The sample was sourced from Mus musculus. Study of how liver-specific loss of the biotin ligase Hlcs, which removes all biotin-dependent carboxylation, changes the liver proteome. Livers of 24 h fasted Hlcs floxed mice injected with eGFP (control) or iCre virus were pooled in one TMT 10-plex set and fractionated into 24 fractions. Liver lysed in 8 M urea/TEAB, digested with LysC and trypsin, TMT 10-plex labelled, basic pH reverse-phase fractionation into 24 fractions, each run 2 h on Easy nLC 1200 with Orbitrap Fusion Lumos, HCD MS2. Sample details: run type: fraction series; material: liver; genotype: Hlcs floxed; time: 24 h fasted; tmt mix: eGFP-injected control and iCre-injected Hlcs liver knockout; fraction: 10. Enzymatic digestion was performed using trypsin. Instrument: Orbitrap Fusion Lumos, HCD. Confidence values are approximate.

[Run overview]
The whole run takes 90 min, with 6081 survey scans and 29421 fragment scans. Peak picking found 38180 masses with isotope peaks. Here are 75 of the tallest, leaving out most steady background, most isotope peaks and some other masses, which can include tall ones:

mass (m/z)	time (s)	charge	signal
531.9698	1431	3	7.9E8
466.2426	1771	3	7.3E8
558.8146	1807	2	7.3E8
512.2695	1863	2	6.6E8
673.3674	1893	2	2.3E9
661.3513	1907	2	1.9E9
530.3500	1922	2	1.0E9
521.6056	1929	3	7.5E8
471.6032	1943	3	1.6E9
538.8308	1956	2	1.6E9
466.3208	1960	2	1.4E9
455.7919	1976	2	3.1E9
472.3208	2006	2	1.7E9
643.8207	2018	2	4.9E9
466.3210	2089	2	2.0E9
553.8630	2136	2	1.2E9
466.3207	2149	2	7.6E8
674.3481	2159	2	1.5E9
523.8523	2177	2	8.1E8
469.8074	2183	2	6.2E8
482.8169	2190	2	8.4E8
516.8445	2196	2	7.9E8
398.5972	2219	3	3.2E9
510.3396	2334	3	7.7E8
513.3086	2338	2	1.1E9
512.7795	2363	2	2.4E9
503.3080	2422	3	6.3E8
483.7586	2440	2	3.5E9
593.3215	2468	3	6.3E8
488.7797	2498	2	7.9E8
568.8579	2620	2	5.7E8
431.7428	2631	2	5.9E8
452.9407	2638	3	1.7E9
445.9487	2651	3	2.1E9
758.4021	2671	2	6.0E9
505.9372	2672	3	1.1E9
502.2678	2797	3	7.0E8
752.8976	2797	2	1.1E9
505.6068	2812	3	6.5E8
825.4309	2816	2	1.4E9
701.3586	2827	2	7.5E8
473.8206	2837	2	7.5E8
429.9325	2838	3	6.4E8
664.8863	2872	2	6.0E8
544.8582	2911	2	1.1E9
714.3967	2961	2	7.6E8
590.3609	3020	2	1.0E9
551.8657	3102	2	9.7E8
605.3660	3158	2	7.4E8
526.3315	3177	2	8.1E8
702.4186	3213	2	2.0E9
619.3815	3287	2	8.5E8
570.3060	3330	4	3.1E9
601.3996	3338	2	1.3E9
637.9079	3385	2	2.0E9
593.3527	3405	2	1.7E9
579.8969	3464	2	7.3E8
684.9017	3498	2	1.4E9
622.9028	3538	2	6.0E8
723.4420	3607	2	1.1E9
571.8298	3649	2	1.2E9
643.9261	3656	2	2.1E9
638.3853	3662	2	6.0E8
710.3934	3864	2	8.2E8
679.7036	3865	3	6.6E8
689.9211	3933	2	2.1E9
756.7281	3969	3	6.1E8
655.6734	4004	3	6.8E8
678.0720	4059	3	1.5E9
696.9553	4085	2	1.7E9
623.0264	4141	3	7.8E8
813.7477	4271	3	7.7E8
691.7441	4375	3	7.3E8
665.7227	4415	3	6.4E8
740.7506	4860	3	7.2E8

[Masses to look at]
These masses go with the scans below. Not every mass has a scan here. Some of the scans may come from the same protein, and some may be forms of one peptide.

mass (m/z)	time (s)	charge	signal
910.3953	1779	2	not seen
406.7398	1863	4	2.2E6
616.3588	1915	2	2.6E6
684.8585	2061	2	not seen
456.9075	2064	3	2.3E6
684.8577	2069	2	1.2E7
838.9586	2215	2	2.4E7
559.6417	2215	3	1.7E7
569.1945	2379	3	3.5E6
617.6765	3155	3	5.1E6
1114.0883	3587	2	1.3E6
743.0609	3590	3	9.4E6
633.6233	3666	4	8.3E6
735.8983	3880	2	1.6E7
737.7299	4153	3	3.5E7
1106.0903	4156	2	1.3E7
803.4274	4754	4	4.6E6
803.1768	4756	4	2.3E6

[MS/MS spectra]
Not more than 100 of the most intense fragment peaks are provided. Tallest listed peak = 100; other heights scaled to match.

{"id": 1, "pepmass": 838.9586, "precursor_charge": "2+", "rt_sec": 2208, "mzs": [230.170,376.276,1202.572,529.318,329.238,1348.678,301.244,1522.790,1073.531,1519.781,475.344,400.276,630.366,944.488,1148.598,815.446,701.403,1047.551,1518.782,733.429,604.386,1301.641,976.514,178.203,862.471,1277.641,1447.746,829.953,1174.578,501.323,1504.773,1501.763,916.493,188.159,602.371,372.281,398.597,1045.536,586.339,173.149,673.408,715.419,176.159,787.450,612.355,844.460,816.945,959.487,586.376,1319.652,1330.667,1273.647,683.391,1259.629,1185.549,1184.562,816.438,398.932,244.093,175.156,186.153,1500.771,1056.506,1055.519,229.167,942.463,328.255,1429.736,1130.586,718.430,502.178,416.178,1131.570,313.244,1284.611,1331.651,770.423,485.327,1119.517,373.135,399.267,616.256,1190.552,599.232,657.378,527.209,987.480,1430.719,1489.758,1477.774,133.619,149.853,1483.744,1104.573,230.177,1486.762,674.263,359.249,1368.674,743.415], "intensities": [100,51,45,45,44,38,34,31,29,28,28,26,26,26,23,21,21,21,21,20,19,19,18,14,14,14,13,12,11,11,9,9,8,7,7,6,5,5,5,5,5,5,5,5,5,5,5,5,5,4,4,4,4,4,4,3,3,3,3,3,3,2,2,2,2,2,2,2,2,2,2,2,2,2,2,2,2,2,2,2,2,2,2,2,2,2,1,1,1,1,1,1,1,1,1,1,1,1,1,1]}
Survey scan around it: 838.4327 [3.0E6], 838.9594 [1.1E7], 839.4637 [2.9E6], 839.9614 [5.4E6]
Labelled peaks:
ion	m/z
tag ion	230.170
y1+	376.276
b9+	1202.572
b3+	529.318
b1+	329.238
y10+	1348.678
a1+	301.244
b8+	1073.531
y2+	475.344
b2+	400.276
b4+	630.366
b7+	944.488
y8+	1148.598
b6+	815.446
b5+	701.403
y7+	1047.551
y4+	733.429
y3+	604.386
b10+	1301.641
y6+	976.514
y5+	862.471
y9+	1277.641
parent-H2O++	829.953
a9+	1174.578
a3+	501.323
a7+	916.493
a4+	602.371
a2+	372.281
a8+	1045.536
a5+	673.408
y4-H2O+	715.419
a6+	787.450
b4-H2O+	612.355
y5-H2O+	844.460
y6-NH3+	959.487
y3-H2O+	586.376
y10-H2O+	1330.667
a10+	1273.647
b5-H2O+	683.391
y9-H2O+	1259.629
b9-NH3+	1185.549
b9-H2O+	1184.562
NE internal	244.093
b8-NH3+	1056.506
b8-H2O+	1055.519
y8-H2O+	1130.586
NEEE internal	502.178
ETAN internal	416.178
y8-NH3+	1131.570
b10-NH3+	1284.611
y10-NH3+	1331.651
NEE internal	373.135
y1-NH3+	359.249
Candidate: (tmt)-VAETANEEEVK(tmt) - firm, 99%

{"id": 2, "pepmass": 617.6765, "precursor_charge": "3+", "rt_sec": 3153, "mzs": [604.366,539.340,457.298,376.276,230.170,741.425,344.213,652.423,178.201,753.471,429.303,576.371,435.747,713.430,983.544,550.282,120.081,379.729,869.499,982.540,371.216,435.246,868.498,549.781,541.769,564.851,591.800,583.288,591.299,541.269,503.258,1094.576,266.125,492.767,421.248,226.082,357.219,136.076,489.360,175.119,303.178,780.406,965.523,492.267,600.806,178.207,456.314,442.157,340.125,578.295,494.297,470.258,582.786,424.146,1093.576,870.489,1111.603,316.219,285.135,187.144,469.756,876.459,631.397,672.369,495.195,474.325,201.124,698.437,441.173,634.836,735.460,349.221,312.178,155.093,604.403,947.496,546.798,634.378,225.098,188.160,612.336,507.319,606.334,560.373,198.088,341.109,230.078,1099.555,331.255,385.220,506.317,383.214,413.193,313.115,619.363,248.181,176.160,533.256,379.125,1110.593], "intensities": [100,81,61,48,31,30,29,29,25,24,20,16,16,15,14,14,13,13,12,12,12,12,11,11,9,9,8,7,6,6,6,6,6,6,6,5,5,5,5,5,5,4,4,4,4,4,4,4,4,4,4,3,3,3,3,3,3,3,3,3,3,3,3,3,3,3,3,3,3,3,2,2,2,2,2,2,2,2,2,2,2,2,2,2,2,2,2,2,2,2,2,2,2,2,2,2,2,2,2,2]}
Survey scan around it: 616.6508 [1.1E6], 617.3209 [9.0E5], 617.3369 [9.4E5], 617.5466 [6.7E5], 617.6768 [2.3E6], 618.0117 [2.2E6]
Labelled peaks:
ion	m/z
b3+	604.366
y2+	539.340
b2+	457.298
y1+	376.276
tag ion	230.170
b4+	741.425
b1+	344.213
y3+	652.423
y4+	753.471
a2+	429.303
a3+	576.371
a4+	713.430
y6+ isotope	983.544
b7++ isotope	550.282
F immonium	120.081
y5+ isotope	869.499
y6+	982.540
b4++	371.216
b5++	435.246
y5+	868.498
b7++	549.781
b8-H2O++ isotope	591.800
b8-H2O++	591.299
b7-NH3++	541.269
HQ internal	266.125
Y immonium	136.076
b6-H2O+	965.523
b6++	492.267
y7-NH3+	1093.576
a1+	316.219
FH internal	285.135
HQND internal	495.195
y4-H2O+	735.460
y7-H2O++	546.798
ND internal	230.078
FHQ internal	413.193
y7+	1110.593
Candidate: (tmt)-NIFHQNDTIYK(tmt) - firm, 99%

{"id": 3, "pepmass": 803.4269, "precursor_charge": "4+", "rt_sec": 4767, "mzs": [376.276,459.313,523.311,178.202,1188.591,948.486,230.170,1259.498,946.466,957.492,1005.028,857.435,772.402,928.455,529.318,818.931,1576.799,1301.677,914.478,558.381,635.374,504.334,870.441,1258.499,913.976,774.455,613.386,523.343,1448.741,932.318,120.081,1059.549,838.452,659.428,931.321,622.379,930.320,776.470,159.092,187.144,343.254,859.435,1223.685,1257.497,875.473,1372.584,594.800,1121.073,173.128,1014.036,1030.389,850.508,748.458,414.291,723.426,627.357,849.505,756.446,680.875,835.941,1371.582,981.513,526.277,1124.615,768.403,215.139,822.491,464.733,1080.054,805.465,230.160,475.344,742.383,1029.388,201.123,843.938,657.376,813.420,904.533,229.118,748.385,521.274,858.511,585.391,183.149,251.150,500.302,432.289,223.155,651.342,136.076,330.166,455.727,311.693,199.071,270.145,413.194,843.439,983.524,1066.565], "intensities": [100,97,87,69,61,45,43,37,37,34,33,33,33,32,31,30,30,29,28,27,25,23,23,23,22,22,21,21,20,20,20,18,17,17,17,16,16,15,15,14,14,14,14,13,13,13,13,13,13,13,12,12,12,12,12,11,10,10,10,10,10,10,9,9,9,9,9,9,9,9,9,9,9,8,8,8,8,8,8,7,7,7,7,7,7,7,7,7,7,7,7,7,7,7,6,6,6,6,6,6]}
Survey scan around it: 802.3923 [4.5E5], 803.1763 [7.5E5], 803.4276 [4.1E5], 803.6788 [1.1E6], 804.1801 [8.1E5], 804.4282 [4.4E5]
Labelled peaks:
ion	m/z
y1+	376.276
y2-CH4SO+	459.313
y2+	523.311
b9+	1188.591
b15-H2O++	948.486
tag ion	230.170
b7+	946.466
b15++	957.492
b16-H2O++	1005.028
b13++	857.435
b5+	772.402
b7-H2O+	928.455
b3+	529.318
b12+	1576.799
b10+	1301.677
b14++ isotope	914.478
y3-CH4SO+	558.381
b14++	913.976
y5-CH4SO+	774.455
b11+	1448.741
F immonium	120.081
b8+	1059.549
y5+	838.452
y4-CH4SO+	659.428
y3+	622.379
TL-CO internal	187.144
b1+	343.254
b6+	859.435
b18-H2O++	1121.073
SI-CO internal	173.128
b16++	1014.036
b2+	414.291
y4+	723.426
IFQH internal	526.277
TL internal	215.139
SI internal	201.123
b4+	657.376
LD internal	229.118
HI internal	251.150
HI-CO internal	223.155
SIE internal	330.166
y3++	311.693
FQH internal	413.194
Candidate: (tmt)-LADQDSSIEIFQHISLMTLDTVM(ox)K(tmt) picked at isotope +1 - firm, 99%

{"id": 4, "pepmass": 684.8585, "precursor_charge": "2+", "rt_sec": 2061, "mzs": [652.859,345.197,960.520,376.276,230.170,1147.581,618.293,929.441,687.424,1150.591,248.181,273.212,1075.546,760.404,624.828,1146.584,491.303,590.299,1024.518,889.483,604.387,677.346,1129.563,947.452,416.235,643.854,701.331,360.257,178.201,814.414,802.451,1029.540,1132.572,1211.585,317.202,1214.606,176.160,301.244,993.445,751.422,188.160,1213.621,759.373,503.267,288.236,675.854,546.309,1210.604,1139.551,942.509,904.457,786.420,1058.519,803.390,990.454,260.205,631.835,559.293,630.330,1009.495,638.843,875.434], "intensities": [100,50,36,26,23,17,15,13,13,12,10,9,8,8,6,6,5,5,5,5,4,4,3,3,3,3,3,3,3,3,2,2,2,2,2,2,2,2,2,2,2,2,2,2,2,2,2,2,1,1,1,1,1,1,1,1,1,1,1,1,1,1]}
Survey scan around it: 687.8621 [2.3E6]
Labelled peaks:
ion	m/z
parent-CH4SO++	652.859
b1+	345.197
y7-CH4SO+	960.520
y1+	376.276
tag ion	230.170
b4+	618.293
b7-CH4SO+	929.441
y4-CH4SO+	687.424
y2+	491.303
a4+	590.299
y7+	1024.518
y6-CH4SO+	889.483
y3+	604.387
b2+	416.235
b5-CH4SO+	701.331
b6-CH4SO+	814.414
y5-CH4SO+	802.451
a1+	317.202
b7+	993.445
y4+	751.422
b3+	503.267
parent-H2O++	675.854
Candidate: (tmt)-N(deam)ASDM(ox)IDK(tmt) - firm, 99%

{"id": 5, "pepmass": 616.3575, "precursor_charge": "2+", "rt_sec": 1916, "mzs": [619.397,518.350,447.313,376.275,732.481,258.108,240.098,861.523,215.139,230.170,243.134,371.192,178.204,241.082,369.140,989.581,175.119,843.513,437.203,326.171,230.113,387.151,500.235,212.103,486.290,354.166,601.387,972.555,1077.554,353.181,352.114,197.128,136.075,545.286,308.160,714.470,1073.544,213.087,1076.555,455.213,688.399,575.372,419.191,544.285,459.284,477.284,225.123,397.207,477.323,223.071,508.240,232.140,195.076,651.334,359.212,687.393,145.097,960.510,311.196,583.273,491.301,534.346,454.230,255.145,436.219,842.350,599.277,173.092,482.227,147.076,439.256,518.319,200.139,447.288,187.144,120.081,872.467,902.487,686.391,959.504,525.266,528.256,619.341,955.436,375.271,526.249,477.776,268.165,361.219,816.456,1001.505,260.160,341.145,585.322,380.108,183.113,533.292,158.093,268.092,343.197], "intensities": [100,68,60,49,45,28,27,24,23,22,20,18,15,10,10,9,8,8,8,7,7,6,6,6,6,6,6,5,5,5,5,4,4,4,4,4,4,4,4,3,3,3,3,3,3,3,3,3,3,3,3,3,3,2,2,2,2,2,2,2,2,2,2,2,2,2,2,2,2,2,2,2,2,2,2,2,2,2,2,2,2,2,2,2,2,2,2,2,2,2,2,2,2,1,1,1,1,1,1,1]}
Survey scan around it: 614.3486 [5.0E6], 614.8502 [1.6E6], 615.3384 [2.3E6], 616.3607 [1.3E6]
Labelled peaks:
ion	m/z
y4+	619.397
y3+	518.350
y2+	447.313
y1+	376.275
y5+	732.481
EQ internal	258.108
EQ-H2O internal	240.098
y6+	861.523
a2+	215.139
tag ion	230.170
b2+	243.134
b3+	371.192
EQE-H2O internal	369.140
y7+	989.581
y6-H2O+	843.513
EQ-CO internal	230.113
EQE internal	387.151
b4+	500.235
y7-H2O++	486.290
b3-NH3+	354.166
y4-H2O+	601.387
y7-NH3+	972.555
b3-H2O+	353.181
y5-H2O+	714.470
b2-H2O+	225.123
TA-CO internal	145.097
TA internal	173.092
b4-H2O+	482.227
a3+	343.197
Candidate: IEQELTAAK(tmt) - firm, 99%

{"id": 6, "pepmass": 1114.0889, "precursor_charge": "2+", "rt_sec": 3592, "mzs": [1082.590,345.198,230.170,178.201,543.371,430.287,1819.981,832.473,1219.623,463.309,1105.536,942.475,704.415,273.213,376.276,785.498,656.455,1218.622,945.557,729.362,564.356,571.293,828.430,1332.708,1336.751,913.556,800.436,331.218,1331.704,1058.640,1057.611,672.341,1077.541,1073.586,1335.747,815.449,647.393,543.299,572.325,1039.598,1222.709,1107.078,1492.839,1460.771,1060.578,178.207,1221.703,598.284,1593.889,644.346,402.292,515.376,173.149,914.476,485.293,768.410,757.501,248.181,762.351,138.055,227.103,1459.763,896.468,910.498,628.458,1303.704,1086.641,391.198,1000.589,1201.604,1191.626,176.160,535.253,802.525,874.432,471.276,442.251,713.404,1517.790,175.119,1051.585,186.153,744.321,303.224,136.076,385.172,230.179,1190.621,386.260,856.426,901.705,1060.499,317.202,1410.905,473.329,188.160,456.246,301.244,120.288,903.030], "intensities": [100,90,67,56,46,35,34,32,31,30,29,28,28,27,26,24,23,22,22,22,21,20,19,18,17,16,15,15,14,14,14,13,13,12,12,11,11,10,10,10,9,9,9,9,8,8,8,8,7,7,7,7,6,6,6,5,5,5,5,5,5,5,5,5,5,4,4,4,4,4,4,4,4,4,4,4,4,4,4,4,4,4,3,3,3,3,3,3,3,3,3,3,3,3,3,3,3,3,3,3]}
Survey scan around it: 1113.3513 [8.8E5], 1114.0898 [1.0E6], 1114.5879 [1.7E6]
Labelled peaks:
ion	m/z
b1+	345.198
tag ion	230.170
y6-CH4SO+	832.473
b9+ isotope	1219.623
y2+	463.309
b8+	1105.536
b7+	942.475
y5-CH4SO+	704.415
y1+	376.276
b9+	1218.622
y7-CH4SO+	945.557
b5+	729.362
y3+	564.356
b3+	571.293
b6+	828.430
b10+ isotope	1332.708
y10-CH4SO+ isotope	1336.751
a6+	800.436
b10+	1331.704
y8-CH4SO+	1058.640
b4+	672.341
a8+	1077.541
y10-CH4SO+	1335.747
y4-CH4SO+	647.393
a3+	543.299
y9-CH4SO+ isotope	1222.709
y9-CH4SO+	1221.703
PETGVN internal	598.284
a4+	644.346
a7+	914.476
y5+	768.410
b11+	1459.763
y6+	896.468
a10+	1303.704
NYL internal	391.198
b9-NH3+	1201.604
a9+ isotope	1191.626
b2+	442.251
Y immonium	136.076
PETG internal	385.172
a9+	1190.621
a1+	317.202
Candidate: (tmt)-DPETGVNYLIQGM(ox)TSK(tmt) - firm, 99%

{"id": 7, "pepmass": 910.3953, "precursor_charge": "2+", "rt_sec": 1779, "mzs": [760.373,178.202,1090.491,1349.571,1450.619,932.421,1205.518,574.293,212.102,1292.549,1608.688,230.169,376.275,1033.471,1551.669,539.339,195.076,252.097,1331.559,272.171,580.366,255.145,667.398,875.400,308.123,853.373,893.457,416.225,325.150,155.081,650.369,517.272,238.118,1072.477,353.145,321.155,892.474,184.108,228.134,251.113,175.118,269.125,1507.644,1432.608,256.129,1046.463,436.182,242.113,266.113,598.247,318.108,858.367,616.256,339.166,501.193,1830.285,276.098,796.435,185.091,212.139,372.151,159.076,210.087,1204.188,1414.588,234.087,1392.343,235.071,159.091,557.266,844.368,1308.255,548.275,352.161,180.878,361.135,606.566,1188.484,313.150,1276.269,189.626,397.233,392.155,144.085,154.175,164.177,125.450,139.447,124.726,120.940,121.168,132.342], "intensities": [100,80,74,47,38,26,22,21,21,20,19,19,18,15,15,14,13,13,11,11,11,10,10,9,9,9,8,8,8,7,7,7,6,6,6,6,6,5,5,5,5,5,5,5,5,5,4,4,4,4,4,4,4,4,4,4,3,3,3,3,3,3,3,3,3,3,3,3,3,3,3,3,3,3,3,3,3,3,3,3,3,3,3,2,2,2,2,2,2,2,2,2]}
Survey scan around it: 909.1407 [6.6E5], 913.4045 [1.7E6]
Labelled peaks: no assignments
Candidate: no confident match

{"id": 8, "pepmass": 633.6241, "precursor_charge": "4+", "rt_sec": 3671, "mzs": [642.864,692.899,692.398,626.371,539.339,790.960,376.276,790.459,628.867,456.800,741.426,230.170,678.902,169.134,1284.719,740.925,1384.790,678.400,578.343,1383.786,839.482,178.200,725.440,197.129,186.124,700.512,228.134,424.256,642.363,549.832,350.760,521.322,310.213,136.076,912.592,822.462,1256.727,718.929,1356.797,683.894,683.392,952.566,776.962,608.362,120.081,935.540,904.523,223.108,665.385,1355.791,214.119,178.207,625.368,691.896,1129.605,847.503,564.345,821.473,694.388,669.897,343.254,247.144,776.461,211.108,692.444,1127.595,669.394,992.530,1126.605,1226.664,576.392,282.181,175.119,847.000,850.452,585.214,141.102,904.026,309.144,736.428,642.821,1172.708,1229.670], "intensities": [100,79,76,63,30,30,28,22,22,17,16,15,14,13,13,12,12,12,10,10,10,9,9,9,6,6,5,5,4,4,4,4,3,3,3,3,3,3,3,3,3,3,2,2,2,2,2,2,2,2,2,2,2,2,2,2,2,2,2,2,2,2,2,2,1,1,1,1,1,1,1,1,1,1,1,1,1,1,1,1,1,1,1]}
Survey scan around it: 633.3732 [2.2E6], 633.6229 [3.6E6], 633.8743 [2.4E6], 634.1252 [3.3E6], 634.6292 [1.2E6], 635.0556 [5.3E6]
Labelled peaks:
ion	m/z
b8++	642.864
b9++ isotope	692.899
b9++	692.398
y3+	626.371
y2+	539.339
b11++ isotope	790.960
y1+	376.276
b11++	790.459
b4++	456.800
b10++ isotope	741.426
tag ion	230.170
VP-CO internal	169.134
b8+	1284.719
b10++	740.925
b9+ isotope	1384.790
b7++	578.343
b9+	1383.786
y5+	839.482
y4+	725.440
VP internal	197.129
NV-CO internal	186.124
b2+	700.512
LN internal	228.134
PVLN internal	424.256
b6++	549.832
b2++	350.760
b5++	521.322
PVL internal	310.213
Y immonium	136.076
b4+	912.592
y5-NH3+	822.462
a8+	1256.727
a9+ isotope	1356.797
b9-H2O++ isotope	683.894
b9-H2O++	683.392
y6+	952.566
y3-H2O+	608.362
y6-NH3+	935.540
a9+	1355.791
NV internal	214.119
b12++ isotope	847.503
y5-H2O+	821.473
b1+	343.254
b12++	847.000
PDEGGE internal	585.214
b13++	904.026
Candidate: (tmt)-LK(tmt)PDEGGEVPVLNVSYK(tmt) - firm, 99%

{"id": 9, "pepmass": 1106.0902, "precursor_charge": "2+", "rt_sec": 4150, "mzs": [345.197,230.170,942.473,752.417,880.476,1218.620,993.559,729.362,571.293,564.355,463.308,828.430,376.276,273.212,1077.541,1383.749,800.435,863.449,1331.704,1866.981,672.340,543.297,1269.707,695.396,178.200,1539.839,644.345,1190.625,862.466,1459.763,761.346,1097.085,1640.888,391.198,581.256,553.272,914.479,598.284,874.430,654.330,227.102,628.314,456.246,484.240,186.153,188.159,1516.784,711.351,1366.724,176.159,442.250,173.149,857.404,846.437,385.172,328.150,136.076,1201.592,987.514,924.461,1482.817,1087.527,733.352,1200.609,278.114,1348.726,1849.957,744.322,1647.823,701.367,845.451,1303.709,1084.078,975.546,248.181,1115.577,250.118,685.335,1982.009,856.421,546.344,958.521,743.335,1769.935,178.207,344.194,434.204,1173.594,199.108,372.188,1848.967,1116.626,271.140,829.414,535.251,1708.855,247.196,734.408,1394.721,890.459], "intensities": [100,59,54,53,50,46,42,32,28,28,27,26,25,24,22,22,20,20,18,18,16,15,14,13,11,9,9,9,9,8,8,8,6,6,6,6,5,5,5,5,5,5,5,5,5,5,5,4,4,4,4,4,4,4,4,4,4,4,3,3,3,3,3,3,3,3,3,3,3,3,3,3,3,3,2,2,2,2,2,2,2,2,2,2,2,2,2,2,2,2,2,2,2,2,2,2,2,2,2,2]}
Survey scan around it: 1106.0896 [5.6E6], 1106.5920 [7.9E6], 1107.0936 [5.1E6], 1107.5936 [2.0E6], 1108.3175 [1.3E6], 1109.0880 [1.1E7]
Relative to scan 6, this peptide measures about 16.00 Da lighter. Recurring here: that scan's b6+, b7+, b9+, b10+, b11+, y1+, y2+ and y3+. Moved by the same mass: scan 6's y5+ to 752.417, y6+ to 880.476.
Labelled peaks:
ion	m/z
b1+	345.197
tag ion	230.170
b7+	942.473
y5+	752.417
y6+	880.476
b9+	1218.620
y7+	993.559
b5+	729.362
b3+	571.293
y3+	564.355
y2+	463.308
b6+	828.430
y1+	376.276
y10+	1383.749
a6+	800.435
y6-NH3+	863.449
b10+	1331.704
y15+	1866.981
b4+	672.340
a3+	543.297
y9+	1269.707
y4+	695.396
y12+	1539.839
a4+	644.345
a9+	1190.625
y6-H2O+	862.466
b11+	1459.763
parent-H2O++	1097.085
y13+	1640.888
NYL internal	391.198
a7+	914.479
PETGVN internal	598.284
b4-H2O+	654.330
PE internal	227.102
PETGV internal	484.240
b12+	1516.784
b5-H2O+	711.351
y10-NH3+	1366.724
b2+	442.250
PETG internal	385.172
PET internal	328.150
Y immonium	136.076
b9-NH3+	1201.592
b7-H2O+	924.461
y11+	1482.817
b8-H2O+	1087.527
b9-H2O+	1200.609
NY internal	278.114
y15-NH3+	1849.957
b13+	1647.823
a5+	701.367
a10+	1303.709
y7-H2O+	975.546
NY-CO internal	250.118
y3-H2O+	546.344
y14+	1769.935
GVNY internal	434.204
PE-CO internal	199.108
TGVN internal	372.188
y15-H2O+	1848.967
GVN internal	271.140
y5-H2O+	734.408
Candidate: (tmt)-DPETGVNYLIQGMTSK(tmt) - firm, 99%

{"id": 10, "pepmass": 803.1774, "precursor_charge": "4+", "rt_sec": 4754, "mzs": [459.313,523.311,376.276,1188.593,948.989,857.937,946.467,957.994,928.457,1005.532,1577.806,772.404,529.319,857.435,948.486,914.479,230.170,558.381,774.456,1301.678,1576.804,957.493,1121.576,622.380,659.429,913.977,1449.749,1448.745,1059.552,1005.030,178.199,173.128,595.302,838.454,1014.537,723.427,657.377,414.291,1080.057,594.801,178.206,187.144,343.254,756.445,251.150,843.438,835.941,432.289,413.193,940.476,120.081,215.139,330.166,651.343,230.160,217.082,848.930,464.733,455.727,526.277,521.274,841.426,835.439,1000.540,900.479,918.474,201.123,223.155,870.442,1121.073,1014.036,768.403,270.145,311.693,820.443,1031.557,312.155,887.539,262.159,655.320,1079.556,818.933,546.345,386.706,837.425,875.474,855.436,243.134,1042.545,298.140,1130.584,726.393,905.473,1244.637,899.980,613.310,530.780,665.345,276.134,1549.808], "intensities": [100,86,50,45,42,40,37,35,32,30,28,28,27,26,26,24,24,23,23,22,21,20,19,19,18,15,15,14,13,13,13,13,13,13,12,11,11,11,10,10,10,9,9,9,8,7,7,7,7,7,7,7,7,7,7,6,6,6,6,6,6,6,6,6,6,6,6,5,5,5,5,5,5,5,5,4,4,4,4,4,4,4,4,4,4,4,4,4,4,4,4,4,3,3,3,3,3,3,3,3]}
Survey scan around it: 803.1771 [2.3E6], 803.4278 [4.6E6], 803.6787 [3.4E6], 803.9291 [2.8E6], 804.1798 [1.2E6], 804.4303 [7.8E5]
Labelled peaks:
ion	m/z
y2-CH4SO+	459.313
y2+	523.311
y1+	376.276
b9+	1188.593
b15-NH3++	948.989
b13++ isotope	857.937
b7+	946.467
b15++ isotope	957.994
b7-H2O+	928.457
b16-NH3++	1005.532
b12+ isotope	1577.806
b5+	772.404
b3+	529.319
b13++	857.435
b15-H2O++	948.486
b14++ isotope	914.479
tag ion	230.170
y3-CH4SO+	558.381
y5-CH4SO+	774.456
b10+	1301.678
b12+	1576.804
b15++	957.493
b18-NH3++	1121.576
y3+	622.380
y4-CH4SO+	659.429
b14++	913.977
b11+ isotope	1449.749
b11+	1448.745
b8+	1059.552
b16-H2O++	1005.030
SI-CO internal	173.128
y5+	838.454
y4+	723.427
b4+	657.377
b2+	414.291
b17++ isotope	1080.057
TL-CO internal	187.144
b1+	343.254
HI internal	251.150
FQH internal	413.193
F immonium	120.081
TL internal	215.139
SIE internal	330.166
y2-CH4SO++	230.160
DT internal	217.082
b13-NH3++	848.930
IFQH internal	526.277
b6-H2O+	841.426
a7+	918.474
SI internal	201.123
HI-CO internal	223.155
b18-H2O++	1121.073
b16++	1014.036
y3++	311.693
y5-H2O+	820.443
a8+	1031.557
SIE-H2O internal	312.155
y6-CH4SO+	887.539
y2++	262.159
b17++	1079.556
IE internal	243.134
b14-NH3++	905.473
FQ internal	276.134
Candidate: (tmt)-LADQDSSIEIFQHISLMTLDTVM(ox)K(tmt) - firm, 99%

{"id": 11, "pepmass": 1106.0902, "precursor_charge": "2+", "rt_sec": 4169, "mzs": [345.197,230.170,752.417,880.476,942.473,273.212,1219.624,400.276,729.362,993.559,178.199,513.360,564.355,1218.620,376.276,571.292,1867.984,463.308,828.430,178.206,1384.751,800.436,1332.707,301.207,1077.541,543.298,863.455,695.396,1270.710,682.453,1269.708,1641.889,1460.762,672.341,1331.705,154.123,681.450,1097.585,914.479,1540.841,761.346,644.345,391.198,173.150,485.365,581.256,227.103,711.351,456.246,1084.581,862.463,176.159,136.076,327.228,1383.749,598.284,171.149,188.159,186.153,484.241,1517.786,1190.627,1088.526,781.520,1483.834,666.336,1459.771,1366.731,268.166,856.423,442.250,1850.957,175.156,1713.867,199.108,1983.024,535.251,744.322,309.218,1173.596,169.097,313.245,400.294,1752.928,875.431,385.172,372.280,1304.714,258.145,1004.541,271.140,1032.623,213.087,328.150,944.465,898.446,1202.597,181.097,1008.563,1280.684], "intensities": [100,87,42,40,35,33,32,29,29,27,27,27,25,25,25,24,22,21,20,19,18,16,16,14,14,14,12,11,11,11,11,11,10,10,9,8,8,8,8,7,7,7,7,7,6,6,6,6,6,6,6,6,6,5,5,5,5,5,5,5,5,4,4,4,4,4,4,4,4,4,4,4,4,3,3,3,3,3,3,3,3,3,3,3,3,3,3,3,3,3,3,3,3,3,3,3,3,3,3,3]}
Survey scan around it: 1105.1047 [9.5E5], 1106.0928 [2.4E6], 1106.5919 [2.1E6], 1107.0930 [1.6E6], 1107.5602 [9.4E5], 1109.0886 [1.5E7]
Same precursor as scan 9 and at about the same time. Shared peaks include scan 9's y2+, y3+, y4+, y5+, y6+, y7+, y9+ and y10+.
Labelled peaks:
ion	m/z
b1+	345.197
tag ion	230.170
y5+	752.417
y6+	880.476
b7+	942.473
b9+ isotope	1219.624
b5+	729.362
y7+	993.559
y3+	564.355
b9+	1218.620
y1+	376.276
b3+	571.292
y2+	463.308
b6+	828.430
a6+	800.436
a3+	543.298
y6-NH3+	863.455
y4+	695.396
y9+ isotope	1270.710
y9+	1269.708
b4+	672.341
b10+	1331.705
parent-NH3++	1097.585
a7+	914.479
a4+	644.345
NYL internal	391.198
PE internal	227.103
b5-H2O+	711.351
y6-H2O+	862.463
Y immonium	136.076
y10+	1383.749
PETGVN internal	598.284
PETGV internal	484.241
a9+	1190.627
b11+	1459.771
y10-NH3+	1366.731
b2+	442.250
PE-CO internal	199.108
PETG internal	385.172
TGV internal	258.145
GVN internal	271.140
PET internal	328.150
Candidate: (tmt)-DPETGVNYLIQGMTSK(tmt) - firm, 99%

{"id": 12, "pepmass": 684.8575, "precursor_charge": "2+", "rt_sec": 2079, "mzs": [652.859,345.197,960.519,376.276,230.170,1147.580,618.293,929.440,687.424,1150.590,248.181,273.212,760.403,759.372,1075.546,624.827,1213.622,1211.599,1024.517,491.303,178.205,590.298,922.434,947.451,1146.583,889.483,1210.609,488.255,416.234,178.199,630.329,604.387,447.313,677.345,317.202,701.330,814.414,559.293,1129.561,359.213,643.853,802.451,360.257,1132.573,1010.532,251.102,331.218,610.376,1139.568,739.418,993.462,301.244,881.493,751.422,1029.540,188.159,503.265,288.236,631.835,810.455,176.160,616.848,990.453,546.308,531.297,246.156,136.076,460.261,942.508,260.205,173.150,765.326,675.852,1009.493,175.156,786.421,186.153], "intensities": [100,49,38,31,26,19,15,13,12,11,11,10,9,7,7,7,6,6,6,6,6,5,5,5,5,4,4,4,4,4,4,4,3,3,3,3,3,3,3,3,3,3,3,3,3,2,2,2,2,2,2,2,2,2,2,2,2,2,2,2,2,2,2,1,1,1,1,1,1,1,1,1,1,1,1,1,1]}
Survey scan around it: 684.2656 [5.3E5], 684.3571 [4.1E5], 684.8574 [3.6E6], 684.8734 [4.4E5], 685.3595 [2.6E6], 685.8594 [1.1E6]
Same precursor as scan 4 and at about the same time. The peaks in common include that scan's b2+, b3+, b4+, y1+, y2+, y3+, y4+ and y7+.
Labelled peaks:
ion	m/z
parent-CH4SO++	652.859
b1+	345.197
y7-CH4SO+	960.519
y1+	376.276
tag ion	230.170
b4+	618.293
b7-CH4SO+	929.440
y4-CH4SO+	687.424
y7+	1024.517
y2+	491.303
a4+	590.298
y6-CH4SO+	889.483
b2+	416.234
y3+	604.387
a1+	317.202
b5-CH4SO+	701.330
b6-CH4SO+	814.414
y5-CH4SO+	802.451
y4+	751.422
b3+	503.265
b5+	765.326
parent-H2O++	675.852
Candidate: (tmt)-N(deam)ASDM(ox)IDK(tmt) - firm, 99%

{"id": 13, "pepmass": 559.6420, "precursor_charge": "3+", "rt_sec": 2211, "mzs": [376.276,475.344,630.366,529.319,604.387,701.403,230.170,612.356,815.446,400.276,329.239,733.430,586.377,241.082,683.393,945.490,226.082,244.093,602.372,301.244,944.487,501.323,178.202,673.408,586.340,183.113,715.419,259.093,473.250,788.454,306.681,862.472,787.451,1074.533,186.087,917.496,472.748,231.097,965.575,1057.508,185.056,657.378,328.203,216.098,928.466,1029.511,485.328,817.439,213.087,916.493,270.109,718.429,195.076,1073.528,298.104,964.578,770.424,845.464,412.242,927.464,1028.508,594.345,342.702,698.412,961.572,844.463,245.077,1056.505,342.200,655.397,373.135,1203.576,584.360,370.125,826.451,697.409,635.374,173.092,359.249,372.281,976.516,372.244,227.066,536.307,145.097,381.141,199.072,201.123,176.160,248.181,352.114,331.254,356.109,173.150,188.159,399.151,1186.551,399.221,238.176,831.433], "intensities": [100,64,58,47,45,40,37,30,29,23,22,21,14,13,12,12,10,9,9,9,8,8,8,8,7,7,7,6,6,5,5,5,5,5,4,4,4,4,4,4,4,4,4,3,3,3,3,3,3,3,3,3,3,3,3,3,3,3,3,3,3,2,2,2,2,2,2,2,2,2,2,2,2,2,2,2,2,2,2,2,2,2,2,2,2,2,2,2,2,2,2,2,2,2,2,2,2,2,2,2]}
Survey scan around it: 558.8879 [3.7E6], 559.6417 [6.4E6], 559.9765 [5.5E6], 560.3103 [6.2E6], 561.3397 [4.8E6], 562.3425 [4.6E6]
The same neutral mass as scan 1, in a different charge state and at about the same time. Shared peaks include scan 1's b7+, b8+, y1+, y2+, y3+, y4+, y5+ and y6+.
Labelled peaks:
ion	m/z
y1+	376.276
y2+	475.344
b4+	630.366
b3+	529.319
y3+	604.387
b5+	701.403
tag ion	230.170
b4-H2O+	612.356
b6+	815.446
b2+	400.276
b1+	329.239
y4+	733.430
y3-H2O+	586.377
EE-H2O internal	241.082
b5-H2O+	683.393
NE-H2O internal	226.082
NE internal	244.093
a4+	602.372
a1+	301.244
b7+	944.487
a3+	501.323
a5+	673.408
y4-H2O+	715.419
EE internal	259.093
y5+	862.472
a6+	787.451
AN internal	186.087
ET internal	231.097
NE-CO internal	216.098
ET-H2O internal	213.087
a7+	916.493
b8+	1073.528
b7-NH3+	927.464
y5-H2O+	844.463
b8-NH3+	1056.505
NEE internal	373.135
TA internal	173.092
y1-NH3+	359.249
a2+	372.281
y6+	976.516
TA-CO internal	145.097
y2++	238.176
Candidate: (tmt)-VAETANEEEVK(tmt) - firm, 99%

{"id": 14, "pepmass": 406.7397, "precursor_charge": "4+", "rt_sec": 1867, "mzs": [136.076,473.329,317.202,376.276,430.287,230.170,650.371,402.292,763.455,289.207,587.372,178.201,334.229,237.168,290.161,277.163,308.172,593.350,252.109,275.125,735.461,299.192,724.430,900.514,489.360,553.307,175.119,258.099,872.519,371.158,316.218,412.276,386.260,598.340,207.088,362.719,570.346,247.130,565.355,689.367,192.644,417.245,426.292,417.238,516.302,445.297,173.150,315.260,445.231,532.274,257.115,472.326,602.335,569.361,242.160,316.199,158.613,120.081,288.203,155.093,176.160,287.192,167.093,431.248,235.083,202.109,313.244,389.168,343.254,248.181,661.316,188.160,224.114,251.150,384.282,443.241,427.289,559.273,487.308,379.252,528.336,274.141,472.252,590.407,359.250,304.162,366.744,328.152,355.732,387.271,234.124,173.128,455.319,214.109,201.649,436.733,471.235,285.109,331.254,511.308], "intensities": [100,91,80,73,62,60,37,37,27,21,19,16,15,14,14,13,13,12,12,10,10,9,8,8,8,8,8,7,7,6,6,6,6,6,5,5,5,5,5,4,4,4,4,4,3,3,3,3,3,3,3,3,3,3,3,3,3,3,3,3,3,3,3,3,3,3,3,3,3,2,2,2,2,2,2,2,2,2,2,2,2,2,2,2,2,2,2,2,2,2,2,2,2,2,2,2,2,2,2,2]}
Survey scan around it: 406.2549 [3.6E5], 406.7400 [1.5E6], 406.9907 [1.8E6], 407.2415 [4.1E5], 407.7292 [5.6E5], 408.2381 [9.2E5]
Labelled peaks:
ion	m/z
Y immonium	136.076
y2+	473.329
b1+	317.202
y1+	376.276
b2+	430.287
tag ion	230.170
b4+	650.371
a2+	402.292
b5+	763.455
a1+	289.207
y3+	587.372
y2++	237.168
GLH internal	308.172
b3+	593.350
HN internal	252.109
HH internal	275.125
a5+	735.461
y4+	724.430
b6+	900.514
a6+	872.519
b2-H2O+	412.276
y4++	362.719
y3-NH3+	570.346
HH-CO internal	247.130
a3+	565.355
y7++	516.302
GLHH internal	445.231
y3-H2O+	569.361
y5++	431.248
HHN internal	389.168
HN-CO internal	224.114
LH internal	251.150
y1-NH3+	359.250
y2-H2O+	455.319
YGLH internal	471.235
Candidate: (tmt)-SIYGLHHNPK(tmt) - firm, 99%

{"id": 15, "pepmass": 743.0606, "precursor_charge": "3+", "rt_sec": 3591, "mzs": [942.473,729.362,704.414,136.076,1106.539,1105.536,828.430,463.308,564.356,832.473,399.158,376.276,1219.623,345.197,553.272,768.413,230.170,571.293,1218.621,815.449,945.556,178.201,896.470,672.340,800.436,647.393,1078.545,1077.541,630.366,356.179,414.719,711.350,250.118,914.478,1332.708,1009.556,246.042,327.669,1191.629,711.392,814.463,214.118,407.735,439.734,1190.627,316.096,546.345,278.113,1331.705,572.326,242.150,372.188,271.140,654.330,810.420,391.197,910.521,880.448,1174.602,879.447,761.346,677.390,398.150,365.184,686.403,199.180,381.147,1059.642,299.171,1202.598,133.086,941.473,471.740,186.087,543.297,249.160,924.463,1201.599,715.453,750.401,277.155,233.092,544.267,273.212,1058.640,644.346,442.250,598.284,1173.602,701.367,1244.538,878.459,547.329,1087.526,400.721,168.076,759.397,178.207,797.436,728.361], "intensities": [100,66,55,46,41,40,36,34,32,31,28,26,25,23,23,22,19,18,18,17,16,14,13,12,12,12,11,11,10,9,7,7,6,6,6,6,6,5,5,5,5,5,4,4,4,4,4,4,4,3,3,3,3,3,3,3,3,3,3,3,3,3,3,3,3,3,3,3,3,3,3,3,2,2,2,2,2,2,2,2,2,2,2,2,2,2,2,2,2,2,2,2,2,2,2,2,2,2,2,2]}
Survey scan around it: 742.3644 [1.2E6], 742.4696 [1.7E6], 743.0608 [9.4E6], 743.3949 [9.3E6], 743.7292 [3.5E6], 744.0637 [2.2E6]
Same neutral mass as scan 6, in a different charge state and at about the same time. Recurring here: that scan's b8+, b9+, b10+, y1+, y2+, y3+, y5+ and y6+.
Labelled peaks:
ion	m/z
b7+	942.473
b5+	729.362
y5-CH4SO+	704.414
Y immonium	136.076
b8+ isotope	1106.539
b8+	1105.536
b6+	828.430
y2+	463.308
y3+	564.356
y6-CH4SO+	832.473
y1+	376.276
b9+ isotope	1219.623
b1+	345.197
y5+	768.413
tag ion	230.170
b3+	571.293
b9+	1218.621
y7-CH4SO+	945.556
y6+	896.470
b4+	672.340
a6+	800.436
y4-CH4SO+	647.393
a8+ isotope	1078.545
a8+	1077.541
b5-H2O+	711.350
NY-CO internal	250.118
a7+	914.478
b10+ isotope	1332.708
y7+	1009.556
a9+ isotope	1191.629
y4+	711.392
VN internal	214.118
y6-H2O++	439.734
a9+	1190.627
y3-H2O+	546.345
NY internal	278.113
b10+	1331.705
IQ internal	242.150
TGVN internal	372.188
GVN internal	271.140
b4-H2O+	654.330
b6-H2O+	810.420
NYL internal	391.197
y6-NH3+ isotope	880.448
y6-NH3+	879.447
IQG internal	299.171
b9-NH3+ isotope	1202.598
QG internal	186.087
a3+	543.297
YL-CO internal	249.160
b7-H2O+	924.463
b9-NH3+	1201.599
y5-H2O+	750.401
YL internal	277.155
y8-CH4SO+	1058.640
a4+	644.346
b2+	442.250
PETGVN internal	598.284
a5+	701.367
y6-H2O+	878.459
y3-NH3+	547.329
b8-H2O+	1087.526
Candidate: (tmt)-DPETGVNYLIQGM(ox)TSK(tmt) - firm, 99%

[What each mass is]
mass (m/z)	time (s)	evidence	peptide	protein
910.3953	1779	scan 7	no label	-
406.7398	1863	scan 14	(tmt)-SIYGLHHNPK(tmt)	Cyp4a10
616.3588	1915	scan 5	IEQELTAAK(tmt)	Chmp4b
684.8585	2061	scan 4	(tmt)-N(deam)ASDM(ox)IDK(tmt)	Atp5f1c
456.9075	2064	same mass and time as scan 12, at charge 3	(tmt)-N(deam)ASDM(ox)IDK(tmt)	Atp5f1c
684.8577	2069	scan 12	(tmt)-N(deam)ASDM(ox)IDK(tmt)	Atp5f1c
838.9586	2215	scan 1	(tmt)-VAETANEEEVK(tmt)	Abce1
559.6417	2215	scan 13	(tmt)-VAETANEEEVK(tmt)	Abce1
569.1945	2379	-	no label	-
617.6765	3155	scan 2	(tmt)-NIFHQNDTIYK(tmt)	Cyp4a10
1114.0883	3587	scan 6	(tmt)-DPETGVNYLIQGM(ox)TSK(tmt)	Nudt7
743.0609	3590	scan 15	(tmt)-DPETGVNYLIQGM(ox)TSK(tmt)	Nudt7
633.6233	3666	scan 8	(tmt)-LK(tmt)PDEGGEVPVLNVSYK(tmt)	Abce1
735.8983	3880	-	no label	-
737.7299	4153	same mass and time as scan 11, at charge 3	(tmt)-DPETGVNYLIQGMTSK(tmt)	Nudt7
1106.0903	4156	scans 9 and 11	(tmt)-DPETGVNYLIQGMTSK(tmt)	Nudt7
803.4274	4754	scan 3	(tmt)-LADQDSSIEIFQHISLMTLDTVM(ox)K(tmt) picked at isotope +1	Cyp4a10
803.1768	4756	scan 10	(tmt)-LADQDSSIEIFQHISLMTLDTVM(ox)K(tmt)	Cyp4a10

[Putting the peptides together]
- Scans 1, 8 and 13: 2 peptides of ATP-binding cassette sub-family E member 1 (Abce1, P61222). These scans cover residues 333-343 and 396-412 of its 599 residues.
- Scans 2, 3, 10 and 14: 3 peptides of Cytochrome P450 4A10 (Cyp4a10, O88833). These scans cover residues 175-198, 233-243 and 413-422 of its 509 residues.